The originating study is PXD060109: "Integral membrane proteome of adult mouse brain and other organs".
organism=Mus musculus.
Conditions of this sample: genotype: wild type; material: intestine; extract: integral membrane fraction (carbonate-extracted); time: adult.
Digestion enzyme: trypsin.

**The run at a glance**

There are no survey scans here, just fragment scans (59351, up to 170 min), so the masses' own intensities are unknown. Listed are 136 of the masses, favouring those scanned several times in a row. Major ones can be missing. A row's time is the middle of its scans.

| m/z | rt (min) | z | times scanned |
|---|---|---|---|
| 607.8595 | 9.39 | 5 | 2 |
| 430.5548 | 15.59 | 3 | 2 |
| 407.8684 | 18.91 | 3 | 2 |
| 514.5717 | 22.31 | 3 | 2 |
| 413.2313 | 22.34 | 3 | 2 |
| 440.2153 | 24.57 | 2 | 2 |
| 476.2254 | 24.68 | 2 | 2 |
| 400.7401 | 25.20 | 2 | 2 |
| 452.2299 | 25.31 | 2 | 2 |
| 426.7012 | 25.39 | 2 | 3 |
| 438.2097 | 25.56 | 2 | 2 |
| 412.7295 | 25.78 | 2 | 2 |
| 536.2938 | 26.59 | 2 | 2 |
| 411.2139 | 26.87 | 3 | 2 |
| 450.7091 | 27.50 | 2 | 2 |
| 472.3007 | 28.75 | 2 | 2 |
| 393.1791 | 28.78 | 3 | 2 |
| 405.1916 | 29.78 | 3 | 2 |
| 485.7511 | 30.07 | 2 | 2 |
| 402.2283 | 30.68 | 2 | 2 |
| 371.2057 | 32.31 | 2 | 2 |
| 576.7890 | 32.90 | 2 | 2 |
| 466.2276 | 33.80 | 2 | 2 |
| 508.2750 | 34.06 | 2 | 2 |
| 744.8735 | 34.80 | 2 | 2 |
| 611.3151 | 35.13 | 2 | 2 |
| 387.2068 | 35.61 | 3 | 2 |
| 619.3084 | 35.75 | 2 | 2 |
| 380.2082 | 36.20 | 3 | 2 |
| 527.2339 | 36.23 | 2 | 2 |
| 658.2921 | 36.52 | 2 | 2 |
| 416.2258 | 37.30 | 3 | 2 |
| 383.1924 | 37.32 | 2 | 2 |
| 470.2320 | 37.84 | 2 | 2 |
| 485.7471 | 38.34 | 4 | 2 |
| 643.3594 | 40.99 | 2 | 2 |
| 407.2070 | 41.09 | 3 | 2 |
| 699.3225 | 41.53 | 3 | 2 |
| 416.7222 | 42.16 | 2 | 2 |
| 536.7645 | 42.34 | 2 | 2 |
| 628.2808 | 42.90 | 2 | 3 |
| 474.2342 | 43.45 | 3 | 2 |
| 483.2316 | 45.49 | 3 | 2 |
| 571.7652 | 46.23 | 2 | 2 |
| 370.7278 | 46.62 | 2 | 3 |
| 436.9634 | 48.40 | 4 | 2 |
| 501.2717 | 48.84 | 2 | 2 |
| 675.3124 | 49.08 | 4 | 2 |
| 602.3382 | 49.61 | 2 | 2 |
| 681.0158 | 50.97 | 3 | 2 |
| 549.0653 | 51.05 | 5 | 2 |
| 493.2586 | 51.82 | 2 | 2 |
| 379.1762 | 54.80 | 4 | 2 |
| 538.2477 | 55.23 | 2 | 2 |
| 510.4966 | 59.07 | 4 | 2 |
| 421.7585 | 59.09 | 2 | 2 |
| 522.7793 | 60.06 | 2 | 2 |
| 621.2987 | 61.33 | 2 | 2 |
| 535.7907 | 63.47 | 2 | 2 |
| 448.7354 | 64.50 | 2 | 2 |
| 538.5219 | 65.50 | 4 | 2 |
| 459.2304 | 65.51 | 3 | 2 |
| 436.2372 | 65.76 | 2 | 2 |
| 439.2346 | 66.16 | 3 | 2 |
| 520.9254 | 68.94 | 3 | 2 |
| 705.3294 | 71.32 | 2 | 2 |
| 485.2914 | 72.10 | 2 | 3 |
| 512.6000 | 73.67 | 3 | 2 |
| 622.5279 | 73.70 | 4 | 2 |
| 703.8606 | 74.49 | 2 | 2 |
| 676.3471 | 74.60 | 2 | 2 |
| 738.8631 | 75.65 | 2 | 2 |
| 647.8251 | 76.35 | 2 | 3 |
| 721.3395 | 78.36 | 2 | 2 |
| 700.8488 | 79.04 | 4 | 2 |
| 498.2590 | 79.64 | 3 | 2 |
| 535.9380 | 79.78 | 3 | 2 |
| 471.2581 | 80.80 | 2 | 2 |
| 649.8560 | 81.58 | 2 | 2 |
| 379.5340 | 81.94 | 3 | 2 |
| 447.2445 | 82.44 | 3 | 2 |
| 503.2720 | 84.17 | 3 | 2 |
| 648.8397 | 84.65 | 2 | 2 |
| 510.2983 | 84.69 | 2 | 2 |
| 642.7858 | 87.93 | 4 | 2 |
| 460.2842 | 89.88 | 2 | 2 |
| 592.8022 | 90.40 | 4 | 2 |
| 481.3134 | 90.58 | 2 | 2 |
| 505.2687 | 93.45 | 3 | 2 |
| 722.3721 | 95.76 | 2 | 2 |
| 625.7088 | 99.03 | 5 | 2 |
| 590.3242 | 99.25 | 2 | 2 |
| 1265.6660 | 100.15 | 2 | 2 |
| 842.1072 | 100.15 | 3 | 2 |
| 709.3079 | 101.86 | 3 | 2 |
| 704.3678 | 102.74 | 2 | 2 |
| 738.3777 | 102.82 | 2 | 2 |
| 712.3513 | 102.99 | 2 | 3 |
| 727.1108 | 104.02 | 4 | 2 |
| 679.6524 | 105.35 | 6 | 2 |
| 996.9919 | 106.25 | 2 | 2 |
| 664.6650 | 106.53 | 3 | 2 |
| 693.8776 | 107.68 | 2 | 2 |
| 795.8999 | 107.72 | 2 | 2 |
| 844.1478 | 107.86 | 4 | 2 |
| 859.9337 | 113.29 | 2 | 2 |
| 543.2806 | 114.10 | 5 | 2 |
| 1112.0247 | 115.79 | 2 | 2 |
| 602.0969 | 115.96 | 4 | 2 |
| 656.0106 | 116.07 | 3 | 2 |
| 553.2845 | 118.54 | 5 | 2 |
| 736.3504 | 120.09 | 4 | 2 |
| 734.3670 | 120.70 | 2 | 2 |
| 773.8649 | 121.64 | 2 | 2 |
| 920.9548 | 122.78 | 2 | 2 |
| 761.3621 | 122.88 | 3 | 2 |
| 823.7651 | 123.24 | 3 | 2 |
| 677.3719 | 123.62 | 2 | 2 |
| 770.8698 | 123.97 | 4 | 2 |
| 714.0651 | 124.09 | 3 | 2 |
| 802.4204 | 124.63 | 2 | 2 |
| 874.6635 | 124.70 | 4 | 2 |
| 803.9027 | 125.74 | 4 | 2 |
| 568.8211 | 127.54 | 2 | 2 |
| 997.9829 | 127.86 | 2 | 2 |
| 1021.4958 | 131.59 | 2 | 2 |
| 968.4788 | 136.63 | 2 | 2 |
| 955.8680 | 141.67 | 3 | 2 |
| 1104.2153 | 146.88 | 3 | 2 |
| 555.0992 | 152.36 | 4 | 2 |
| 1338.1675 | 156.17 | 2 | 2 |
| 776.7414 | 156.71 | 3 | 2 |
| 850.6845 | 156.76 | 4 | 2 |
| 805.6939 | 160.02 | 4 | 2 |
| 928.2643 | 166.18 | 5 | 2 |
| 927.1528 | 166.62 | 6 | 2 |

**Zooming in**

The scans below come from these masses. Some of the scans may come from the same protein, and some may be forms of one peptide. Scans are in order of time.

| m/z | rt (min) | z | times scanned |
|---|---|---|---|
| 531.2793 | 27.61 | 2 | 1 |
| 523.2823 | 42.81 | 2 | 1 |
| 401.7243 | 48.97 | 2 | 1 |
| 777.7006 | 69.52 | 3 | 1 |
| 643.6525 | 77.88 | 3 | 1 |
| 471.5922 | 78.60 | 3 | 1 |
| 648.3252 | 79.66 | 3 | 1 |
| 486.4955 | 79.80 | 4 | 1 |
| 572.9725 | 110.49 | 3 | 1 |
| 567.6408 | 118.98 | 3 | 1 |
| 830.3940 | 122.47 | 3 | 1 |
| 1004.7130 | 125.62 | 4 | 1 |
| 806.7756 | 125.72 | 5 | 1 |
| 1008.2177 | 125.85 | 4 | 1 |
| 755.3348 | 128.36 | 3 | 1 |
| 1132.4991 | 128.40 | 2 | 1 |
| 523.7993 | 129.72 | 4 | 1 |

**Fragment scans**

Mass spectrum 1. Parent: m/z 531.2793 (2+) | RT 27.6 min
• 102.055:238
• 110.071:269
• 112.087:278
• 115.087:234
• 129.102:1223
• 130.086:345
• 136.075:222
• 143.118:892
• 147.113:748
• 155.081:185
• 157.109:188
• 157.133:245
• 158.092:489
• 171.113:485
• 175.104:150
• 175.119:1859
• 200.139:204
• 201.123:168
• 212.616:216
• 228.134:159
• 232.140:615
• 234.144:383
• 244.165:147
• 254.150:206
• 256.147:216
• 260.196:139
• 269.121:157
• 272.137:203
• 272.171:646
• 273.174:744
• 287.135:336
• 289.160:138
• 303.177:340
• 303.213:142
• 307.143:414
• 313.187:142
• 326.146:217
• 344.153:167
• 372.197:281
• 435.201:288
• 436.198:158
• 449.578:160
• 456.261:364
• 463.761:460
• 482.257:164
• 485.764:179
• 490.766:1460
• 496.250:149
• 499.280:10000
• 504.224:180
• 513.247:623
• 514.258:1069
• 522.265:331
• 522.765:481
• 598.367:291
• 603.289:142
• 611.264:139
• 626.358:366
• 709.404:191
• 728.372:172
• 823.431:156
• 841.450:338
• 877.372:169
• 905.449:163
Peak assignments: y1 +R at 175.12, y2 +N at 289.16, y3 +M(ox) at 436.20, y7 at 905.45, b5 at 626.36, y1-H2O at 157.11, y1-NH3 at 158.09, y2-NH3 at 272.14, y3-CH4SO at 372.20, y6-CH4SO at 728.37, y7-CH4SO at 841.45, a5 at 598.37, precursor-CH4SO²⁺ at 499.28, precursor-H2O²⁺ at 522.27, precursor-NH3²⁺ at 522.77, E immonium at 102.06, R-NH3 immonium at 112.09
ID: RLLNEM(ox)NR
P(correct): 90%
Competing matches: none

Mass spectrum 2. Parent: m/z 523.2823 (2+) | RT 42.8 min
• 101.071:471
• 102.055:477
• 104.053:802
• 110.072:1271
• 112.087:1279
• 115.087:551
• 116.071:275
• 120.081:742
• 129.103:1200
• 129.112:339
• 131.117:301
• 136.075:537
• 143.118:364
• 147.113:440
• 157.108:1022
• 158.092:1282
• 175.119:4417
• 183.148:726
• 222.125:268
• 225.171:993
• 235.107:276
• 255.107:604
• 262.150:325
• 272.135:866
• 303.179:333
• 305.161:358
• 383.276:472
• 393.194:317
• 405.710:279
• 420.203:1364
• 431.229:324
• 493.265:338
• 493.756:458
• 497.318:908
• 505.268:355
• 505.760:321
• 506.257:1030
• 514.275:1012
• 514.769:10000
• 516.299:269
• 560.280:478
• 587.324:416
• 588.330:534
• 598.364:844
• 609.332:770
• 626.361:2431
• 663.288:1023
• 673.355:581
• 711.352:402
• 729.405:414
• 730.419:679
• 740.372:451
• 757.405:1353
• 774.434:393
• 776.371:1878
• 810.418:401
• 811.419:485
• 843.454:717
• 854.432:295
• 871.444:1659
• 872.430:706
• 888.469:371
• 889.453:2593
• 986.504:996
Relative to scan 1, this peptide measures about 15.99 Da lighter. Recurring here: that scan's b5 and y1. Shifted by that mass: that scan's y3 to 420.20, y7 to 889.45.
Peak assignments: y1 +R at 175.12, y3 +MN at 420.20, y5 +NE at 663.29, y6 +L at 776.37, y7 +L at 889.45, b3 +RLL at 383.28, b4 +N at 497.32, b5 +E at 626.36, b6 +M at 757.41, b7 +N at 871.44, y1-H2O at 157.11, y1-NH3 at 158.09, y2-NH3 at 272.14, y7-NH3 at 872.43, b5-NH3 at 609.33, b6-NH3 at 740.37, a1 at 129.11, a5 at 598.36, a6 at 729.41, a7 at 843.45, precursor-H2O²⁺ at 514.28, precursor-NH3²⁺ at 514.77, E immonium at 102.06, M immonium at 104.05, R-NH3 immonium at 112.09
ID: RLLNEMNR
P(correct): 99%
Competing matches: none

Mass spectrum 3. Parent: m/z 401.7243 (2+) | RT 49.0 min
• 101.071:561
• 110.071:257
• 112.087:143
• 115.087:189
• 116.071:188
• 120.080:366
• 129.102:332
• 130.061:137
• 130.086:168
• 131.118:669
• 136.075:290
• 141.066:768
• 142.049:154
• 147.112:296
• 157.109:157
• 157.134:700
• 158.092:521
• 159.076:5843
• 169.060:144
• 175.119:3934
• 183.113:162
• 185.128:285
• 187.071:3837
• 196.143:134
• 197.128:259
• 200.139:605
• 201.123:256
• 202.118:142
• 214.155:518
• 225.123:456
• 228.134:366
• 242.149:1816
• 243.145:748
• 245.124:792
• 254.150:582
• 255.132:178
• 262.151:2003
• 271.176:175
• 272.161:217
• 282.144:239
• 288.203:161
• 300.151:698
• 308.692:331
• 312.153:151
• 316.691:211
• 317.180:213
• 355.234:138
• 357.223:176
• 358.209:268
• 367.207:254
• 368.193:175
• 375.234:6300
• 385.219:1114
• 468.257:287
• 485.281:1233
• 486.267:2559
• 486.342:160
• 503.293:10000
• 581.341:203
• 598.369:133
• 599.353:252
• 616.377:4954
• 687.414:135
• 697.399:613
Peak assignments: y1 +R at 175.12, y2 +S at 262.15, y3 +I at 375.23, y4 +Q at 503.29, y5 +L at 616.38, y5²⁺ at 308.69, y6 +A at 687.41, b2 +DA at 187.07, b3 +L at 300.15, y1-H2O at 157.11, y1-NH3 at 158.09, y2-NH3 at 245.12, y3-H2O at 357.22, y3-NH3 at 358.21, y4-H2O at 485.28, y4-NH3 at 486.27, y4-H2O²⁺ at 243.15, y5-H2O at 598.37, y5-NH3 at 599.35, b2-H2O at 169.06, b3-H2O at 282.14, a2 at 159.08, a3 at 272.16, int. AL-CO at 157.13, int. IS-H2O at 183.11, int. AL at 185.13, int. IS at 201.12, int. LQ-CO at 214.16, int. LQ at 242.15, int. LQI at 355.23, Q immonium at 101.07, R-NH3 immonium at 112.09
ID: DALQISR
P(correct): 99%
Competing matches: none

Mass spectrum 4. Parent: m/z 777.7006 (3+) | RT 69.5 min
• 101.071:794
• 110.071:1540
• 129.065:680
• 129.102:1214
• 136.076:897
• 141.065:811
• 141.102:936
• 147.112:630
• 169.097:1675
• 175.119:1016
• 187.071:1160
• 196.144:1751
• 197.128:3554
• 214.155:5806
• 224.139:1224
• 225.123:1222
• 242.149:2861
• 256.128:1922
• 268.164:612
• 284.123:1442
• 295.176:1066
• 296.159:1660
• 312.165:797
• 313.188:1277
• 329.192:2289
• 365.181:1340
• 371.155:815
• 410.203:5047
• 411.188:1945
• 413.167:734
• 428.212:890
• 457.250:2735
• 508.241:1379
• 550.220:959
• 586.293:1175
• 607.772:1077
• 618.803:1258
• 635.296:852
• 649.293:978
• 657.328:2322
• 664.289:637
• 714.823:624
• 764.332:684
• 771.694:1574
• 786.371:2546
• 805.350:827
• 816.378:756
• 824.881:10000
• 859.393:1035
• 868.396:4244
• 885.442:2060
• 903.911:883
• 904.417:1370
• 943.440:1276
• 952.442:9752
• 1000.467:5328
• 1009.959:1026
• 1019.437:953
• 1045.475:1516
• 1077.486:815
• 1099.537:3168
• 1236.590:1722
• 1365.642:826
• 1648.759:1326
Peak assignments: y1 +R at 175.12, y3 +PG at 329.19, y5 +GA at 457.25, y6 +E at 586.29, y7 +A at 657.33, y8 +E at 786.37, y9 +V at 885.44, y10 +D at 1000.47, y11 +V at 1099.54, y12 +H at 1236.59, y12²⁺ at 618.80, y13 +E at 1365.64, y16 +PGE at 1648.76, y16²⁺ at 824.88, y17²⁺ +S at 868.40, y18²⁺ +A at 903.91, y19²⁺ +P at 952.44, y20²⁺ +D at 1009.96, y21²⁺ +A at 1045.48, b2 +QL at 242.15, b3 +A at 313.19, b4 +D at 428.21, y3-NH3 at 312.17, y16-NH3²⁺ at 816.38, y17-H2O²⁺ at 859.39, y19-H2O²⁺ at 943.44, b2-H2O at 224.14, b2-NH3 at 225.12, b3-H2O at 295.18, b3-NH3 at 296.16, b4-H2O at 410.20, b4-NH3 at 411.19, b5-NH3 at 508.24, b11-H2O at 1077.49, b12-H2O²⁺ at 607.77, b14-H2O²⁺ at 714.82, a1 at 101.07, a2 at 214.16, precursor-H2O³⁺ at 771.69, int. GA at 129.07, int. PA-CO at 141.10, int. PA at 169.10, int. AD at 187.07, int. PAS at 256.13, int. ADP at 284.12, int. DPAS at 371.16, int. PGEE at 413.17, int. PGEEHV at 649.29, H immonium at 110.07, y18²⁺ isotope at 904.42
ID: QLADPASPGEEHVDVEAEGAPGR
P(correct): 99%
Competing matches: none

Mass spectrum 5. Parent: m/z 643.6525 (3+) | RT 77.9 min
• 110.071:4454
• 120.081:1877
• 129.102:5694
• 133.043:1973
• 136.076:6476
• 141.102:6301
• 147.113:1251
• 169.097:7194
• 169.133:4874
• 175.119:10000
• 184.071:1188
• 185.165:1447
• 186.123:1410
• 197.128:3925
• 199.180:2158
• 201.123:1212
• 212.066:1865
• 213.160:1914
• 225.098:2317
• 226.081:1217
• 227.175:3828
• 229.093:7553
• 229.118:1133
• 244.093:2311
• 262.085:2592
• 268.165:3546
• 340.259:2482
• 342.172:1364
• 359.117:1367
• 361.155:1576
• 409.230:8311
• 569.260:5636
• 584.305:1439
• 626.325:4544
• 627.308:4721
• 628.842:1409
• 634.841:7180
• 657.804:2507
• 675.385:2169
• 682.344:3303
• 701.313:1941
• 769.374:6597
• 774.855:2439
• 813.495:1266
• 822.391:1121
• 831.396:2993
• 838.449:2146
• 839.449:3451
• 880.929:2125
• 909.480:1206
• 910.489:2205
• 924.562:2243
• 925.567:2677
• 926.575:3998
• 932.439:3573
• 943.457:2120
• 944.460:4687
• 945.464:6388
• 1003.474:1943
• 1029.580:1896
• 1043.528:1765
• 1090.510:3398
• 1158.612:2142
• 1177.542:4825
Peak assignments: y1 +R at 175.12, y3 +PH at 409.23, y4 +C(cam) at 569.26, y5 +L at 682.34, y6 +S at 769.37, y7 +Y at 932.44, y8 +A at 1003.47, y9 +S at 1090.51, y10 +S at 1177.54, y11²⁺ +H at 657.80, y12²⁺ +S at 701.31, y13²⁺ +F at 774.86, y14²⁺ +I at 831.40, y15²⁺ +V at 880.93, b2 +AP at 169.10, b3 +V at 268.17, y14-H2O²⁺ at 822.39, a2 at 141.10, int. PV-CO at 169.13, int. VI-CO at 185.17, int. PV at 197.13, int. SL at 201.12, int. VI at 213.16, int. SH at 225.10, int. SLC(cam) at 361.16, H immonium at 110.07, F immonium at 120.08, C(cam) immonium at 133.04, Y immonium at 136.08
ID: APVIFSHSSAYSLC(cam)PHR
P(correct): 99%
Competing matches: none

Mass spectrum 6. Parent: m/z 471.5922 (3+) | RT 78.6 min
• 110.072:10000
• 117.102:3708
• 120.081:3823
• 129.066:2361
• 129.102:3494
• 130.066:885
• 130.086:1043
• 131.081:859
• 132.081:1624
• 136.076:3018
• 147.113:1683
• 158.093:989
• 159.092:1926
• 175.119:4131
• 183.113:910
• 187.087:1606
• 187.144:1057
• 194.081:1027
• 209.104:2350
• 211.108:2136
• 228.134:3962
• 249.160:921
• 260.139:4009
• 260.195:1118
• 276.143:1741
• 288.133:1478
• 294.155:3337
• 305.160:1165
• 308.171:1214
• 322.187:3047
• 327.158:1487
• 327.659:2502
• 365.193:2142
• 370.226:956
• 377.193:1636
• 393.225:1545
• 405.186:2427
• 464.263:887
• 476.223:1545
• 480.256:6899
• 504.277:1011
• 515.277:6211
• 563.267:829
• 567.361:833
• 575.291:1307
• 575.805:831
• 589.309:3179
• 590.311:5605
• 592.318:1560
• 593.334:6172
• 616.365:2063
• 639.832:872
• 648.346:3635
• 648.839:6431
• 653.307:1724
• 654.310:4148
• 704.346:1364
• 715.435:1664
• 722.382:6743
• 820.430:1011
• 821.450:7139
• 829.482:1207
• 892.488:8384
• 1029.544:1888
Peak assignments: y1 +R at 175.12, y2 +F at 322.19, y3 +A at 393.23, y4 +S at 480.26, y5 +I at 593.33, y6 +E at 722.38, y7 +V at 821.45, y8 +A at 892.49, y9 +H at 1029.54, y9²⁺ at 515.28, b2 +VQ at 228.13, b6 at 592.32, b8 +VE at 820.43, y1-NH3 at 158.09, y2-NH3 at 305.16, y12-H2O²⁺ at 648.35, y12-NH3²⁺ at 648.84, b2-NH3 at 211.11, b6-NH3 at 575.29, int. HA at 209.10, int. GVH at 294.16, int. VHA at 308.17, int. GVHA at 365.19, H immonium at 110.07, F immonium at 120.08
ID: VQGVHAVEISAFR
P(correct): 99%
Competing matches: none

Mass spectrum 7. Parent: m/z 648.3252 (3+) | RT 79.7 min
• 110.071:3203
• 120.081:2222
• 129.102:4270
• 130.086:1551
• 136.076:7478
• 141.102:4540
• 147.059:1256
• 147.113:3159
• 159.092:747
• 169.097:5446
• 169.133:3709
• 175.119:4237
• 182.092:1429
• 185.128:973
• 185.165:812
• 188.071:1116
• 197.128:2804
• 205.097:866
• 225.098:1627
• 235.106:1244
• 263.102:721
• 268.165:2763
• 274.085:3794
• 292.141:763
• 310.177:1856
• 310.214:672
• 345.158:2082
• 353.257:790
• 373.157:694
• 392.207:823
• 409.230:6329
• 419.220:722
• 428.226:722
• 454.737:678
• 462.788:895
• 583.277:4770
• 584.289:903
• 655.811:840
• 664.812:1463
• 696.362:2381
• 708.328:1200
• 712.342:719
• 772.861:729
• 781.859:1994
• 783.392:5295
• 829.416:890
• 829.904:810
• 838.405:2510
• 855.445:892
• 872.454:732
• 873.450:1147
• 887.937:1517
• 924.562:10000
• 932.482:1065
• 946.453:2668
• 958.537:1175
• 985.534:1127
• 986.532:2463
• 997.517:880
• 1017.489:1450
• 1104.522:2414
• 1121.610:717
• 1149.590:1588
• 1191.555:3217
Relative to scan 5, the neutral mass is about 14.02 Da heavier. The peaks in common include that scan's b2, b3, y1 and y3. Moved by the same mass: scan 5's y4 to 583.28, y5 to 696.36, y6 to 783.39, y7 to 946.45, y8 to 1017.49.
Peak assignments: y1 +R at 175.12, y3 +PH at 409.23, y4 +C(pam) at 583.28, y4²⁺ at 292.14, y5 +L at 696.36, y6 +S at 783.39, y7 +Y at 946.45, y8 +A at 1017.49, y9 +S at 1104.52, y10 +S at 1191.56, y11²⁺ +H at 664.81, y12²⁺ +S at 708.33, y13²⁺ +F at 781.86, y14²⁺ +I at 838.41, y15²⁺ +V at 887.94, b2 +AP at 169.10, b3 +V at 268.17, b10 at 997.52, y11-H2O²⁺ at 655.81, y13-H2O²⁺ at 772.86, b9-H2O²⁺ at 454.74, a2 at 141.10, int. PV-CO at 169.13, int. PV at 197.13, int. SH at 225.10, int. FS at 235.11, int. PVI at 310.21, H immonium at 110.07, F immonium at 120.08, Y immonium at 136.08
ID: APVIFSHSSAYSLC(pam)PHR
P(correct): 90%
Competing matches: none

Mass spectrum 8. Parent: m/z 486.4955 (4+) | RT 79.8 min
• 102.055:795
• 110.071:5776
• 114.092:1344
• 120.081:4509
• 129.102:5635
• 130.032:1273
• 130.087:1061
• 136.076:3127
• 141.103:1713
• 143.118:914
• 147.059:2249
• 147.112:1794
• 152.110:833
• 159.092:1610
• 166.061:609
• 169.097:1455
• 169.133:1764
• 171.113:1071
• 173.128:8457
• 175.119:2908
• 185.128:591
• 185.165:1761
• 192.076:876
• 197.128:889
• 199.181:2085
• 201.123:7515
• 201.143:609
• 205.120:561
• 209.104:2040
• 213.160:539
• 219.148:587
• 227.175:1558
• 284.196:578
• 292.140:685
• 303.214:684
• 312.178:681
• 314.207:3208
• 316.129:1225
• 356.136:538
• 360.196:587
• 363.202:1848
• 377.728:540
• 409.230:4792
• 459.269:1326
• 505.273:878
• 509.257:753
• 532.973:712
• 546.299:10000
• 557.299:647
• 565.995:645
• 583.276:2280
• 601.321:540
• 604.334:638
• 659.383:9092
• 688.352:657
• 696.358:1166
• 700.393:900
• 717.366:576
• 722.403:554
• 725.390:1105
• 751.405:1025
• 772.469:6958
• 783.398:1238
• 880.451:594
Same neutral mass as scan 7, in a different charge state and at about the same time. Recurring here: that scan's b2, y1, y3, y4, y4²⁺, y5 and y6.
Peak assignments: y1 +R at 175.12, y2 +H at 312.18, y3 +P at 409.23, y3²⁺ at 205.12, y4 +C(pam) at 583.28, y4²⁺ at 292.14, y5 +L at 696.36, y6 +S at 783.40, y8²⁺ +AY at 509.26, b2 +AP at 169.10, a2 at 141.10, H immonium at 110.07, F immonium at 120.08, Y immonium at 136.08
ID: APVIFSHSSAYSLC(pam)PHR
P(correct): 90%
Competing matches: none

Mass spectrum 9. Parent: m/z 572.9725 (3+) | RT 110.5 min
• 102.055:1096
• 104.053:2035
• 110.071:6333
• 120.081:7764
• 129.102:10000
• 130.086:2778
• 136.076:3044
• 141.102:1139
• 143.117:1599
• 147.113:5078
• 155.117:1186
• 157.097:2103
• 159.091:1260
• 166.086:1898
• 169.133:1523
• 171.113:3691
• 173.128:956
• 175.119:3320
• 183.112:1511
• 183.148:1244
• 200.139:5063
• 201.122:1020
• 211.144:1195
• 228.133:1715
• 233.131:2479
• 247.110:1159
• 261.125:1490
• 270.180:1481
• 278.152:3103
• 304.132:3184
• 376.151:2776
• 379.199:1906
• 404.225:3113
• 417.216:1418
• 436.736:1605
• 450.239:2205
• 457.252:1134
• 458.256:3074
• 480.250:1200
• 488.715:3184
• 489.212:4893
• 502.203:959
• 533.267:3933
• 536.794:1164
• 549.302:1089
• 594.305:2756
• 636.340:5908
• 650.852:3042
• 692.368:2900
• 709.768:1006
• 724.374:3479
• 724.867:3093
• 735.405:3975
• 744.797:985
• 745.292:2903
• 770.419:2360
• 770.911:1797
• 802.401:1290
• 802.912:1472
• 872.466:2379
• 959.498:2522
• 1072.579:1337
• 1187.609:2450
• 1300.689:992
Peak assignments: y1 +K at 147.11, y2 +M at 278.15, y3 +T at 379.20, y4 +A at 450.24, y5 +V at 549.30, y6 +S at 636.34, y7 +V at 735.41, y8 +H at 872.47, y8²⁺ at 436.74, y9 +S at 959.50, y9²⁺ at 480.25, y10 +L at 1072.58, y10²⁺ at 536.79, y11 +D at 1187.61, y11²⁺ at 594.31, y12 +I at 1300.69, y12²⁺ at 650.85, y13²⁺ +M(ox) at 724.37, y15²⁺ +GV at 802.40, b2 +LG at 171.11, b3 +V at 270.18, b4 +M(ox) at 417.22, y1-H2O at 129.10, y1-NH3 at 130.09, y2-NH3 at 261.13, y13-CH4SO²⁺ at 692.37, a2 at 143.12, int. GV at 157.10, int. LS-CO at 173.13, int. LS-H2O at 183.11, int. LS at 201.12, int. VM(ox) at 247.11, int. GVM(ox) at 304.13, int. M(ox)ID at 376.15, M immonium at 104.05, H immonium at 110.07
ID: LGVM(ox)IDLSHVSVATMK
P(correct): 99%
Competing matches: none

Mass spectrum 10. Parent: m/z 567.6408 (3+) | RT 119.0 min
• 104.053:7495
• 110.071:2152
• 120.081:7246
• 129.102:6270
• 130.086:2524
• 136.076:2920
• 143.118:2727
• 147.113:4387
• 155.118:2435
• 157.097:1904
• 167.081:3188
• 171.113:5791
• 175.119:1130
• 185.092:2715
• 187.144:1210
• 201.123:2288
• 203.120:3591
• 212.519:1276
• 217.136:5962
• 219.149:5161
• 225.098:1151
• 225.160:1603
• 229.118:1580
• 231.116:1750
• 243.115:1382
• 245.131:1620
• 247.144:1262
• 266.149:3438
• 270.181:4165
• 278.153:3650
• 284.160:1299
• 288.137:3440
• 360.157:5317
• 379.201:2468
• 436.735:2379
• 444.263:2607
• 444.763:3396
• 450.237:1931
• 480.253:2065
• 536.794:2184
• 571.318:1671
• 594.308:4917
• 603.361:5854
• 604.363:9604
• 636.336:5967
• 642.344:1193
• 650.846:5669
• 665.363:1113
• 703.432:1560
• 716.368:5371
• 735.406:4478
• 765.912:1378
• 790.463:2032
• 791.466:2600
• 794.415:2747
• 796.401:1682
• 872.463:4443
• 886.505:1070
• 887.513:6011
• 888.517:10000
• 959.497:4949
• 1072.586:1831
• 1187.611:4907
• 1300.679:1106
Compared with scan 9, the neutral mass is about 16.00 Da lighter. The peaks in common include that scan's y9, y9²⁺, y10, y10²⁺, y11, y11²⁺, y12 and y12²⁺. Moved by the same mass, divided by the ion's charge: scan 9's y13²⁺ to 716.37, y15²⁺ to 794.42.
Peak assignments: y1 +K at 147.11, y2 +M at 278.15, y3 +T at 379.20, y4 +A at 450.24, y6 +SV at 636.34, y7 +V at 735.41, y8 +H at 872.46, y8²⁺ at 436.74, y9 +S at 959.50, y9²⁺ at 480.25, y10 +L at 1072.59, y10²⁺ at 536.79, y11 +D at 1187.61, y11²⁺ at 594.31, y12 +I at 1300.68, y12²⁺ at 650.85, y13²⁺ +M at 716.37, y15²⁺ +GV at 794.42, b2 +LG at 171.11, b3 +V at 270.18, y1-H2O at 129.10, y1-NH3 at 130.09, y5-H2O²⁺ at 266.15, a2 at 143.12, int. GV at 157.10, int. LS at 201.12, int. VM-CO at 203.12, int. MI-CO at 217.14, int. SH at 225.10, int. ID at 229.12, int. VM at 231.12, int. MI at 245.13, int. GVM at 288.14, int. MID at 360.16, M immonium at 104.05, H immonium at 110.07
ID: LGVMIDLSHVSVATMK
P(correct): 99%
Competing matches: none

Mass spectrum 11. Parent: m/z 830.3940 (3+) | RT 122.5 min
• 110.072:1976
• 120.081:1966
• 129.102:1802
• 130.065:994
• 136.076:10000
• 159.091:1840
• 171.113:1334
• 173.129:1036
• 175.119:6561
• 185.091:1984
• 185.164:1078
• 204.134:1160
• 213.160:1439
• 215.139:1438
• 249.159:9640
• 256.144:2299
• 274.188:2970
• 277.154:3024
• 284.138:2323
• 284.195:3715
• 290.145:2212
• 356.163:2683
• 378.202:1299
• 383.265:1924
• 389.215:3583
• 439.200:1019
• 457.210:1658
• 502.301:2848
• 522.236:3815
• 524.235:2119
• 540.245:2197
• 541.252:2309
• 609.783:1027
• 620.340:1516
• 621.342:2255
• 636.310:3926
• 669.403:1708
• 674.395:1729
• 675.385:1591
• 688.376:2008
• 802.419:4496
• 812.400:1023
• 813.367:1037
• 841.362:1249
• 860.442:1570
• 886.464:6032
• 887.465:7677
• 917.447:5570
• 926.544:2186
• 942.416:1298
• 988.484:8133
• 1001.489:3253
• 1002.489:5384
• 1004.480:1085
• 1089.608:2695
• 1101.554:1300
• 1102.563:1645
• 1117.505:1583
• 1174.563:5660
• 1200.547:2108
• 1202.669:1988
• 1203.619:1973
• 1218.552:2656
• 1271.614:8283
Peak assignments: y1 +R at 175.12, y2 +D at 290.15, y3 +V at 389.22, y4 +L at 502.30, y5 +W at 688.38, y6 +N at 802.42, y7 +D at 917.45, y8 +A at 988.48, y9 +W at 1174.56, y10 +P at 1271.61, y10²⁺ at 636.31, b2 +YL at 277.15, b3 +T at 378.20, b9 at 1117.51, b10 +T at 1218.55, b10²⁺ at 609.78, b10-H2O at 1200.55, a2 at 249.16, int. LV-CO at 185.16, int. LV at 213.16, int. LT at 215.14, int. PW-CO at 256.14, int. PW at 284.14, H immonium at 110.07, Y immonium at 136.08, W immonium at 159.09
ID: YLTLTHNC(cam)NTPWADNWLVDR
P(correct): 99%
Competing matches: none

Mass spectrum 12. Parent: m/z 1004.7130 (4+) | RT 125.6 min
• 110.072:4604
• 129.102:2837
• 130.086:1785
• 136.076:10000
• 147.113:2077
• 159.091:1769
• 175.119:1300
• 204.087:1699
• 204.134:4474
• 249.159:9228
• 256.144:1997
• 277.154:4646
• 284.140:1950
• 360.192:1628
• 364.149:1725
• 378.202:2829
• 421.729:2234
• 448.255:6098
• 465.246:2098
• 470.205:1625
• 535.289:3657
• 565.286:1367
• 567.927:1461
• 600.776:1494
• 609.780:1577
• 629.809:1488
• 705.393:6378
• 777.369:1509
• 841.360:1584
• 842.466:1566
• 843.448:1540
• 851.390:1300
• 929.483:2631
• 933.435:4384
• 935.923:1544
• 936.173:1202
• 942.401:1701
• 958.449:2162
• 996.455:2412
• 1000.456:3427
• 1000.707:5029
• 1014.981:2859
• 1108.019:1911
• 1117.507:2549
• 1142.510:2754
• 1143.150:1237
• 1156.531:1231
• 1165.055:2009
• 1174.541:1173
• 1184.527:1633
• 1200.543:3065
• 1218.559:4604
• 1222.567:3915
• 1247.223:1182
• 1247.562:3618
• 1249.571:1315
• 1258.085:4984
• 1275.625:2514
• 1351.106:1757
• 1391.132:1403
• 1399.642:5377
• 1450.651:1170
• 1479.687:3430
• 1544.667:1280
Against scan 11, the neutral mass is about 1526.66 Da heavier. The peaks in common include scan 11's b2, b3, b9, b10 and b10²⁺. Moved by the same mass, divided by the ion's charge: that scan's y10²⁺ to 1399.64 (y25²⁺ here).
Peak assignments: y1 +K at 147.11, y2 +G at 204.13, y4 +PF at 448.26, y5 +S at 535.29, y7 +GL at 705.39, y8 +H at 842.47, y8²⁺ at 421.73, y9 +S at 929.48, y9²⁺ at 465.25, y11²⁺ +AE at 565.29, y12²⁺ +E at 629.81, y16²⁺ at 851.39, y16³⁺ at 567.93, y18²⁺ +VD at 958.45, y19²⁺ +L at 1014.98, y20²⁺ +W at 1108.02, y21²⁺ +N at 1165.06, y22²⁺ +D at 1222.57, y23²⁺ +A at 1258.09, y24²⁺ +W at 1351.11, y25²⁺ +P at 1399.64, y25³⁺ at 933.44, y33³⁺ at 1247.22, b2 +YL at 277.15, b3 +T at 378.20, b7 at 843.45, b9 +C(cam)N at 1117.51, b10 +T at 1218.56, b10²⁺ at 609.78, b25²⁺ at 1479.69, y1-H2O at 129.10, y1-NH3 at 130.09, y21-NH3²⁺ at 1156.53, y23-NH3²⁺ at 1249.57, y25-NH3²⁺ at 1391.13, b3-H2O at 360.19, b10-H2O at 1200.54, b10-H2O²⁺ at 600.78, a2 at 249.16, precursor-NH3⁴⁺ at 1000.46, int. PW-CO at 256.14, int. PW at 284.14, int. PWAD at 470.21, H immonium at 110.07, Y immonium at 136.08, W immonium at 159.09, precursor-NH3⁴⁺ isotope at 1000.71, y33³⁺ isotope at 1247.56
ID: YLTLTHNC(cam)NTPWADNWLVDRGDDEAESHGLSPFGK
P(correct): 99%
Competing matches: none

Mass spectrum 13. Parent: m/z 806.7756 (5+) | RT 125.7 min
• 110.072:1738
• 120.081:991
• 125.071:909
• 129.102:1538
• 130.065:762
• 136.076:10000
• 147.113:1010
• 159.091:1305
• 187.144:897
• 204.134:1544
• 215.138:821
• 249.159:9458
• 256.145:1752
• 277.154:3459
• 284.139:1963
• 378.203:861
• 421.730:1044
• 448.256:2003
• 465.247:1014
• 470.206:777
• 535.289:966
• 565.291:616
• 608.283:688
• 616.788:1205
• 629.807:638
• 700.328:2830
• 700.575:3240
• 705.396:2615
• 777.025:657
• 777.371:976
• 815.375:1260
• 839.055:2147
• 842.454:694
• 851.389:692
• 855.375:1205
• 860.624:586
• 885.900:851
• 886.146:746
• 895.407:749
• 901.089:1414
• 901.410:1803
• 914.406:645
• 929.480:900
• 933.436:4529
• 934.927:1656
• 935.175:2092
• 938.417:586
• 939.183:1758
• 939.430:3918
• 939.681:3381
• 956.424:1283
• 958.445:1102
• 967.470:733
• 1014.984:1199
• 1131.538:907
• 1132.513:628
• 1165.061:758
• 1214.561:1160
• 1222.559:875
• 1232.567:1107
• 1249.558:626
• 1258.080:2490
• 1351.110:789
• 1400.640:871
Compared with scan 12, this peptide measures about 14.02 Da heavier. The peaks in common include scan 12's y11²⁺, y12²⁺, y18²⁺, y19²⁺, y22²⁺, y23²⁺, y24²⁺ and y25³⁺. Moved by the same mass, divided by the ion's charge: that scan's b9 to 1131.54, b10 to 1232.57, b10²⁺ to 616.79.
Peak assignments: y1 +K at 147.11, y2 +G at 204.13, y4 +PF at 448.26, y5 +S at 535.29, y7 +GL at 705.40, y8 +H at 842.45, y8²⁺ at 421.73, y9 +S at 929.48, y9²⁺ at 465.25, y11²⁺ +AE at 565.29, y12²⁺ +E at 629.81, y18²⁺ at 958.45, y19²⁺ +L at 1014.98, y21³⁺ +NW at 777.03, y22²⁺ +D at 1222.56, y22³⁺ at 815.38, y23²⁺ +A at 1258.08, y23³⁺ at 839.06, y24²⁺ +W at 1351.11, y24³⁺ at 901.09, y25³⁺ +P at 933.44, b2 +YL at 277.15, b3 +T at 378.20, b9 at 1131.54, b10 +T at 1232.57, b10²⁺ at 616.79, b14²⁺ at 851.39, y1-H2O at 129.10, y23-NH3²⁺ at 1249.56, b10-H2O at 1214.56, b10-NH3²⁺ at 608.28, a2 at 249.16, int. LT-CO at 187.14, int. LT at 215.14, int. PW-CO at 256.15, int. PW at 284.14, int. PWAD at 470.21, H immonium at 110.07, F immonium at 120.08, Y immonium at 136.08, W immonium at 159.09
ID: YLTLTHNC(pam)NTPWADNWLVDRGDDEAESHGLSPFGK
P(correct): 65%
Competing matches: none

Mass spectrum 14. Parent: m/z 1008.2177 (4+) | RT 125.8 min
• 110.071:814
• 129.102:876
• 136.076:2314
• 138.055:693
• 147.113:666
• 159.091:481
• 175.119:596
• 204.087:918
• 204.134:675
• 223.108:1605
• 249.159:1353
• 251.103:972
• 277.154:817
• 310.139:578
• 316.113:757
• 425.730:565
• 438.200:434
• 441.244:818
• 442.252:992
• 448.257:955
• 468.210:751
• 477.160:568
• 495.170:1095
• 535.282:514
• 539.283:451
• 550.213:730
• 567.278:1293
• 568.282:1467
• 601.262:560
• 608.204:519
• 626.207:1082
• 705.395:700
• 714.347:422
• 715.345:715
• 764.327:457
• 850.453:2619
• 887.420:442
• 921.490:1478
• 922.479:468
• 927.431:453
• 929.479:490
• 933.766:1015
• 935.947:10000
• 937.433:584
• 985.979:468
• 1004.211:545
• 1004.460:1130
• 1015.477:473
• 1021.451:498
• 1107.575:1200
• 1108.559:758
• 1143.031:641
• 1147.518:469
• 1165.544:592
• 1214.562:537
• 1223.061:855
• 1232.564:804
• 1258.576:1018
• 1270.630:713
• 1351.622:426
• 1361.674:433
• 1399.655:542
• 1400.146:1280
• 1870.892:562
Peak assignments: y1 +K at 147.11, y2 +G at 204.13, y4 +PF at 448.26, y5 +S at 535.28, y7 +GL at 705.40, y9 +SH at 929.48, y25²⁺ at 1399.66, b2 +YL at 277.15, b10 at 1232.56, y1-H2O at 129.10, y15-H2O²⁺ at 764.33, b10-H2O at 1214.56, a2 at 249.16, H immonium at 110.07, Y immonium at 136.08, W immonium at 159.09, y25²⁺ isotope at 1400.15
ID: YLTLTHNC(pam)NTPWADNWLVDRGDDEAESHGLSPFGK
P(correct): 35%
Competing matches: none

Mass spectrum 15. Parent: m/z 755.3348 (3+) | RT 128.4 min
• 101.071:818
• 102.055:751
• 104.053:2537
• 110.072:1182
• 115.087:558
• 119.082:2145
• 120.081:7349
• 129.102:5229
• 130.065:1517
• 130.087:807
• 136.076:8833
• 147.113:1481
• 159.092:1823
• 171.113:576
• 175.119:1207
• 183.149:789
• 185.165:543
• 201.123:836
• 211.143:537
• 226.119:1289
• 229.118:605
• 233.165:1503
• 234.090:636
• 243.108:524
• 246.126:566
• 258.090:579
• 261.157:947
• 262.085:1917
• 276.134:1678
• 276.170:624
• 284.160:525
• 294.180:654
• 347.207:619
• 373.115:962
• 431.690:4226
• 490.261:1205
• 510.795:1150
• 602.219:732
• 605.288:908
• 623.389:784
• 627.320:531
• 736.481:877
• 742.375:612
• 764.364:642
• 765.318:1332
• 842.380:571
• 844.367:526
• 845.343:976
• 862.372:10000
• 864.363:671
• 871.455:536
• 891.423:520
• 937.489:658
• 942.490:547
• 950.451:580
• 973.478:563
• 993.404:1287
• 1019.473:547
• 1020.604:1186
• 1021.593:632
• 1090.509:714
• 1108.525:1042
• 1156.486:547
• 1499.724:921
Peak assignments: y1 +K at 147.11, y2 +N at 261.16, y4 +TQ at 490.26, y5 +D at 605.29, y6 +C(cam) at 765.32, y7 +P at 862.37, y7²⁺ at 431.69, y8 +M at 993.40, y9 +Y at 1156.49, b3 +AGF at 276.13, b8 at 764.36, b9 +W at 950.45, b11 +SA at 1108.53, y1-H2O at 129.10, y1-NH3 at 130.09, y7-H2O at 844.37, y7-NH3 at 845.34, b10-H2O at 1019.47, b11-H2O at 1090.51, a2 at 101.07, int. QN at 243.11, int. PC(cam) at 258.09, int. PC(cam)D at 373.12, int. PC(cam)DTQ at 602.22, M immonium at 104.05, F immonium at 120.08, Y immonium at 136.08, W immonium at 159.09
ID: AGFVGGQFWSAYMPC(cam)DTQNK
P(correct): 99%
Competing matches: none

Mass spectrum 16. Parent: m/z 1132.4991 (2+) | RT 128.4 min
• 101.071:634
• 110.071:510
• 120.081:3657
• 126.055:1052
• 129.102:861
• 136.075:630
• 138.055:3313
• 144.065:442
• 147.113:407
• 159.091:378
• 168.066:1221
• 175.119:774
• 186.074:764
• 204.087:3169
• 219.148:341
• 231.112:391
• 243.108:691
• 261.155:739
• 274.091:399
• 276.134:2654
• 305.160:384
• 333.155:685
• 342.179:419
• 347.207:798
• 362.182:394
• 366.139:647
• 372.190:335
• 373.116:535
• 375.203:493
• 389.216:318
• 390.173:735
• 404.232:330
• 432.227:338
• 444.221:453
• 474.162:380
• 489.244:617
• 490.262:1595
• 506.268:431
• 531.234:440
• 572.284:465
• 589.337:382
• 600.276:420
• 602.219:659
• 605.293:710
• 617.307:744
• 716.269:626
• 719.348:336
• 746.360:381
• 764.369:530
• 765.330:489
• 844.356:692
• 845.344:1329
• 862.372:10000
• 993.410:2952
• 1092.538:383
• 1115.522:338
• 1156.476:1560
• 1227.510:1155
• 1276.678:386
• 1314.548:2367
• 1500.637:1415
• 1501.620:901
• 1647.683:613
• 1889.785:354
The same neutral mass as scan 15, at another charge and at about the same time. Shared peaks include that scan's y1, y2, y4, y5, y6, y7, y8 and y9.
Peak assignments: y1 +K at 147.11, y2 +N at 261.16, y3 +Q at 389.22, y4 +T at 490.26, y5 +D at 605.29, y6 +C(cam) at 765.33, y7 +P at 862.37, y8 +M at 993.41, y9 +Y at 1156.48, y10 +A at 1227.51, y11 +S at 1314.55, y12 +W at 1500.64, y13 +F at 1647.68, y16 +GGQ at 1889.79, b3 +AGF at 276.13, b4 +V at 375.20, b5 +G at 432.23, b6 +G at 489.24, b7 +Q at 617.31, b8 +F at 764.37, y1-H2O at 129.10, y3-NH3 at 372.19, y7-H2O at 844.36, y7-NH3 at 845.34, b7-NH3 at 600.28, b8-H2O at 746.36, a2 at 101.07, a4 at 347.21, a5 at 404.23, int. QN at 243.11, int. GQF at 333.16, int. VGGQ at 342.18, int. PC(cam)D at 373.12, int. PC(cam)DT at 474.16, int. PC(cam)DTQN at 716.27, F immonium at 120.08, Y immonium at 136.08, W immonium at 159.09
ID: AGFVGGQFWSAYMPC(cam)DTQNK
P(correct): 99%
Competing matches: none

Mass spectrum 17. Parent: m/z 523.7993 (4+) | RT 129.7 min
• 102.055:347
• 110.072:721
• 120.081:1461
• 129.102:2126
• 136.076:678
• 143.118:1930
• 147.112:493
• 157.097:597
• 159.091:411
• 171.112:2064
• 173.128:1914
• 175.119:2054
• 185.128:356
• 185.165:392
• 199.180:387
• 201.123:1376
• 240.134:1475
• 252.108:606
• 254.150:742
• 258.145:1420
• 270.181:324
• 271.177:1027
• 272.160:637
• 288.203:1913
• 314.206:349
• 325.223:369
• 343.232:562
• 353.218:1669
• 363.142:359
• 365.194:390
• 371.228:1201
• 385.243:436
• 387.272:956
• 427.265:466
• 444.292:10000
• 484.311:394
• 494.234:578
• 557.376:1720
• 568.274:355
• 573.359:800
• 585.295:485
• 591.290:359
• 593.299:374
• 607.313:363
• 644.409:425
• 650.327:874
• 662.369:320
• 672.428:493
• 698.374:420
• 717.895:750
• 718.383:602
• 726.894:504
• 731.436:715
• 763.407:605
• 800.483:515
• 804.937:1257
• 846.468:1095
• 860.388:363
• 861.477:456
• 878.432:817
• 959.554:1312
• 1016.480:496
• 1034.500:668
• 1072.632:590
Peak assignments: y1 +R at 175.12, y2 +L at 288.20, y3 +V at 387.27, y4 +G at 444.29, y5 +L at 557.38, y6 +S at 644.41, y7 +S at 731.44, y8 +D at 846.47, y9 +I at 959.55, y10 +L at 1072.63, y13²⁺ +GGH at 662.37, y14²⁺ +E at 726.89, y16²⁺ +GV at 804.94, y17²⁺ +I at 861.48, b2 +VA at 171.11, b3 +S at 258.15, b4 +L at 371.23, b5 +I at 484.31, y2-NH3 at 271.18, y4-NH3 at 427.27, y14-H2O²⁺ at 717.90, y14-NH3²⁺ at 718.38, b3-H2O at 240.13, b4-H2O at 353.22, a2 at 143.12, a4 at 343.23, int. GV-CO at 129.10, int. GV at 157.10, int. SL-CO at 173.13, int. SL at 201.12, int. GGH at 252.11, int. ASL-H2O at 254.15, int. IGV at 270.18, int. ASL at 272.16, int. SLI at 314.21, int. GGHL at 365.19, int. ASLI at 385.24, E immonium at 102.06, H immonium at 110.07
ID: VASLIGVEGGHLIDSSLGVLR
P(correct): 99%
Competing matches: none

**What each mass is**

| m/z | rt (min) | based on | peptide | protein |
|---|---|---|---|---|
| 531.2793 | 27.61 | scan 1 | RLLNEM(ox)NR | Dpep1 |
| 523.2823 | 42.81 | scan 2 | RLLNEMNR | Dpep1 |
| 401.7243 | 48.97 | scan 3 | DALQISR | Dpep1 (or a close relative) |
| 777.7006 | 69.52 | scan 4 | QLADPASPGEEHVDVEAEGAPGR | Slc35g1 |
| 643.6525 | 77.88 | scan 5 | APVIFSHSSAYSLC(cam)PHR | Dpep1 |
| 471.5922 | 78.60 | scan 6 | VQGVHAVEISAFR | Slc35g1 |
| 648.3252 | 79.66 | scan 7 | APVIFSHSSAYSLC(pam)PHR | Dpep1 |
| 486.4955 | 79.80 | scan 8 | APVIFSHSSAYSLC(pam)PHR | Dpep1 |
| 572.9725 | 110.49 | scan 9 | LGVM(ox)IDLSHVSVATMK | Dpep1 |
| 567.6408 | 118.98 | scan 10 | LGVMIDLSHVSVATMK | Dpep1 |
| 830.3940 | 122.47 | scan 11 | YLTLTHNC(cam)NTPWADNWLVDR | Dpep1 |
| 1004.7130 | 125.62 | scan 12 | YLTLTHNC(cam)NTPWADNWLVDRGDDEAESHGLSPFGK | Dpep1 |
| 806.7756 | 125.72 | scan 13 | YLTLTHNC(pam)NTPWADNWLVDRGDDEAESHGLSPFGK (uncertain) | Dpep1, if the peptide is right |
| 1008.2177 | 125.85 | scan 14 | YLTLTHNC(pam)NTPWADNWLVDRGDDEAESHGLSPFGK (only a guess) | Dpep1, if the peptide is right |
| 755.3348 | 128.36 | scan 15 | AGFVGGQFWSAYMPC(cam)DTQNK | Dpep1 |
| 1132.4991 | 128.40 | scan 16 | AGFVGGQFWSAYMPC(cam)DTQNK | Dpep1 |
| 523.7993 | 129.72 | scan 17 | VASLIGVEGGHLIDSSLGVLR | Dpep1 |

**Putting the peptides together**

- Scans 1, 2, 3, 5, 7, 8, 9, 10, 11, 12, 15, 16 and 17: 8 peptides of Dipeptidase 1 (Dpep1, P31428). These scans cover residues 73-92, 134-154 and 163-245 of its 410 residues. 1 of the peptides could also come from a close relative. Scans 13 and 14 may belong here too.
- Scans 4 and 6: 2 peptides of Solute carrier family 35 member G1 (Slc35g1, Q8BY79). These scans cover residues 23-45 and 95-107 of its 368 residues.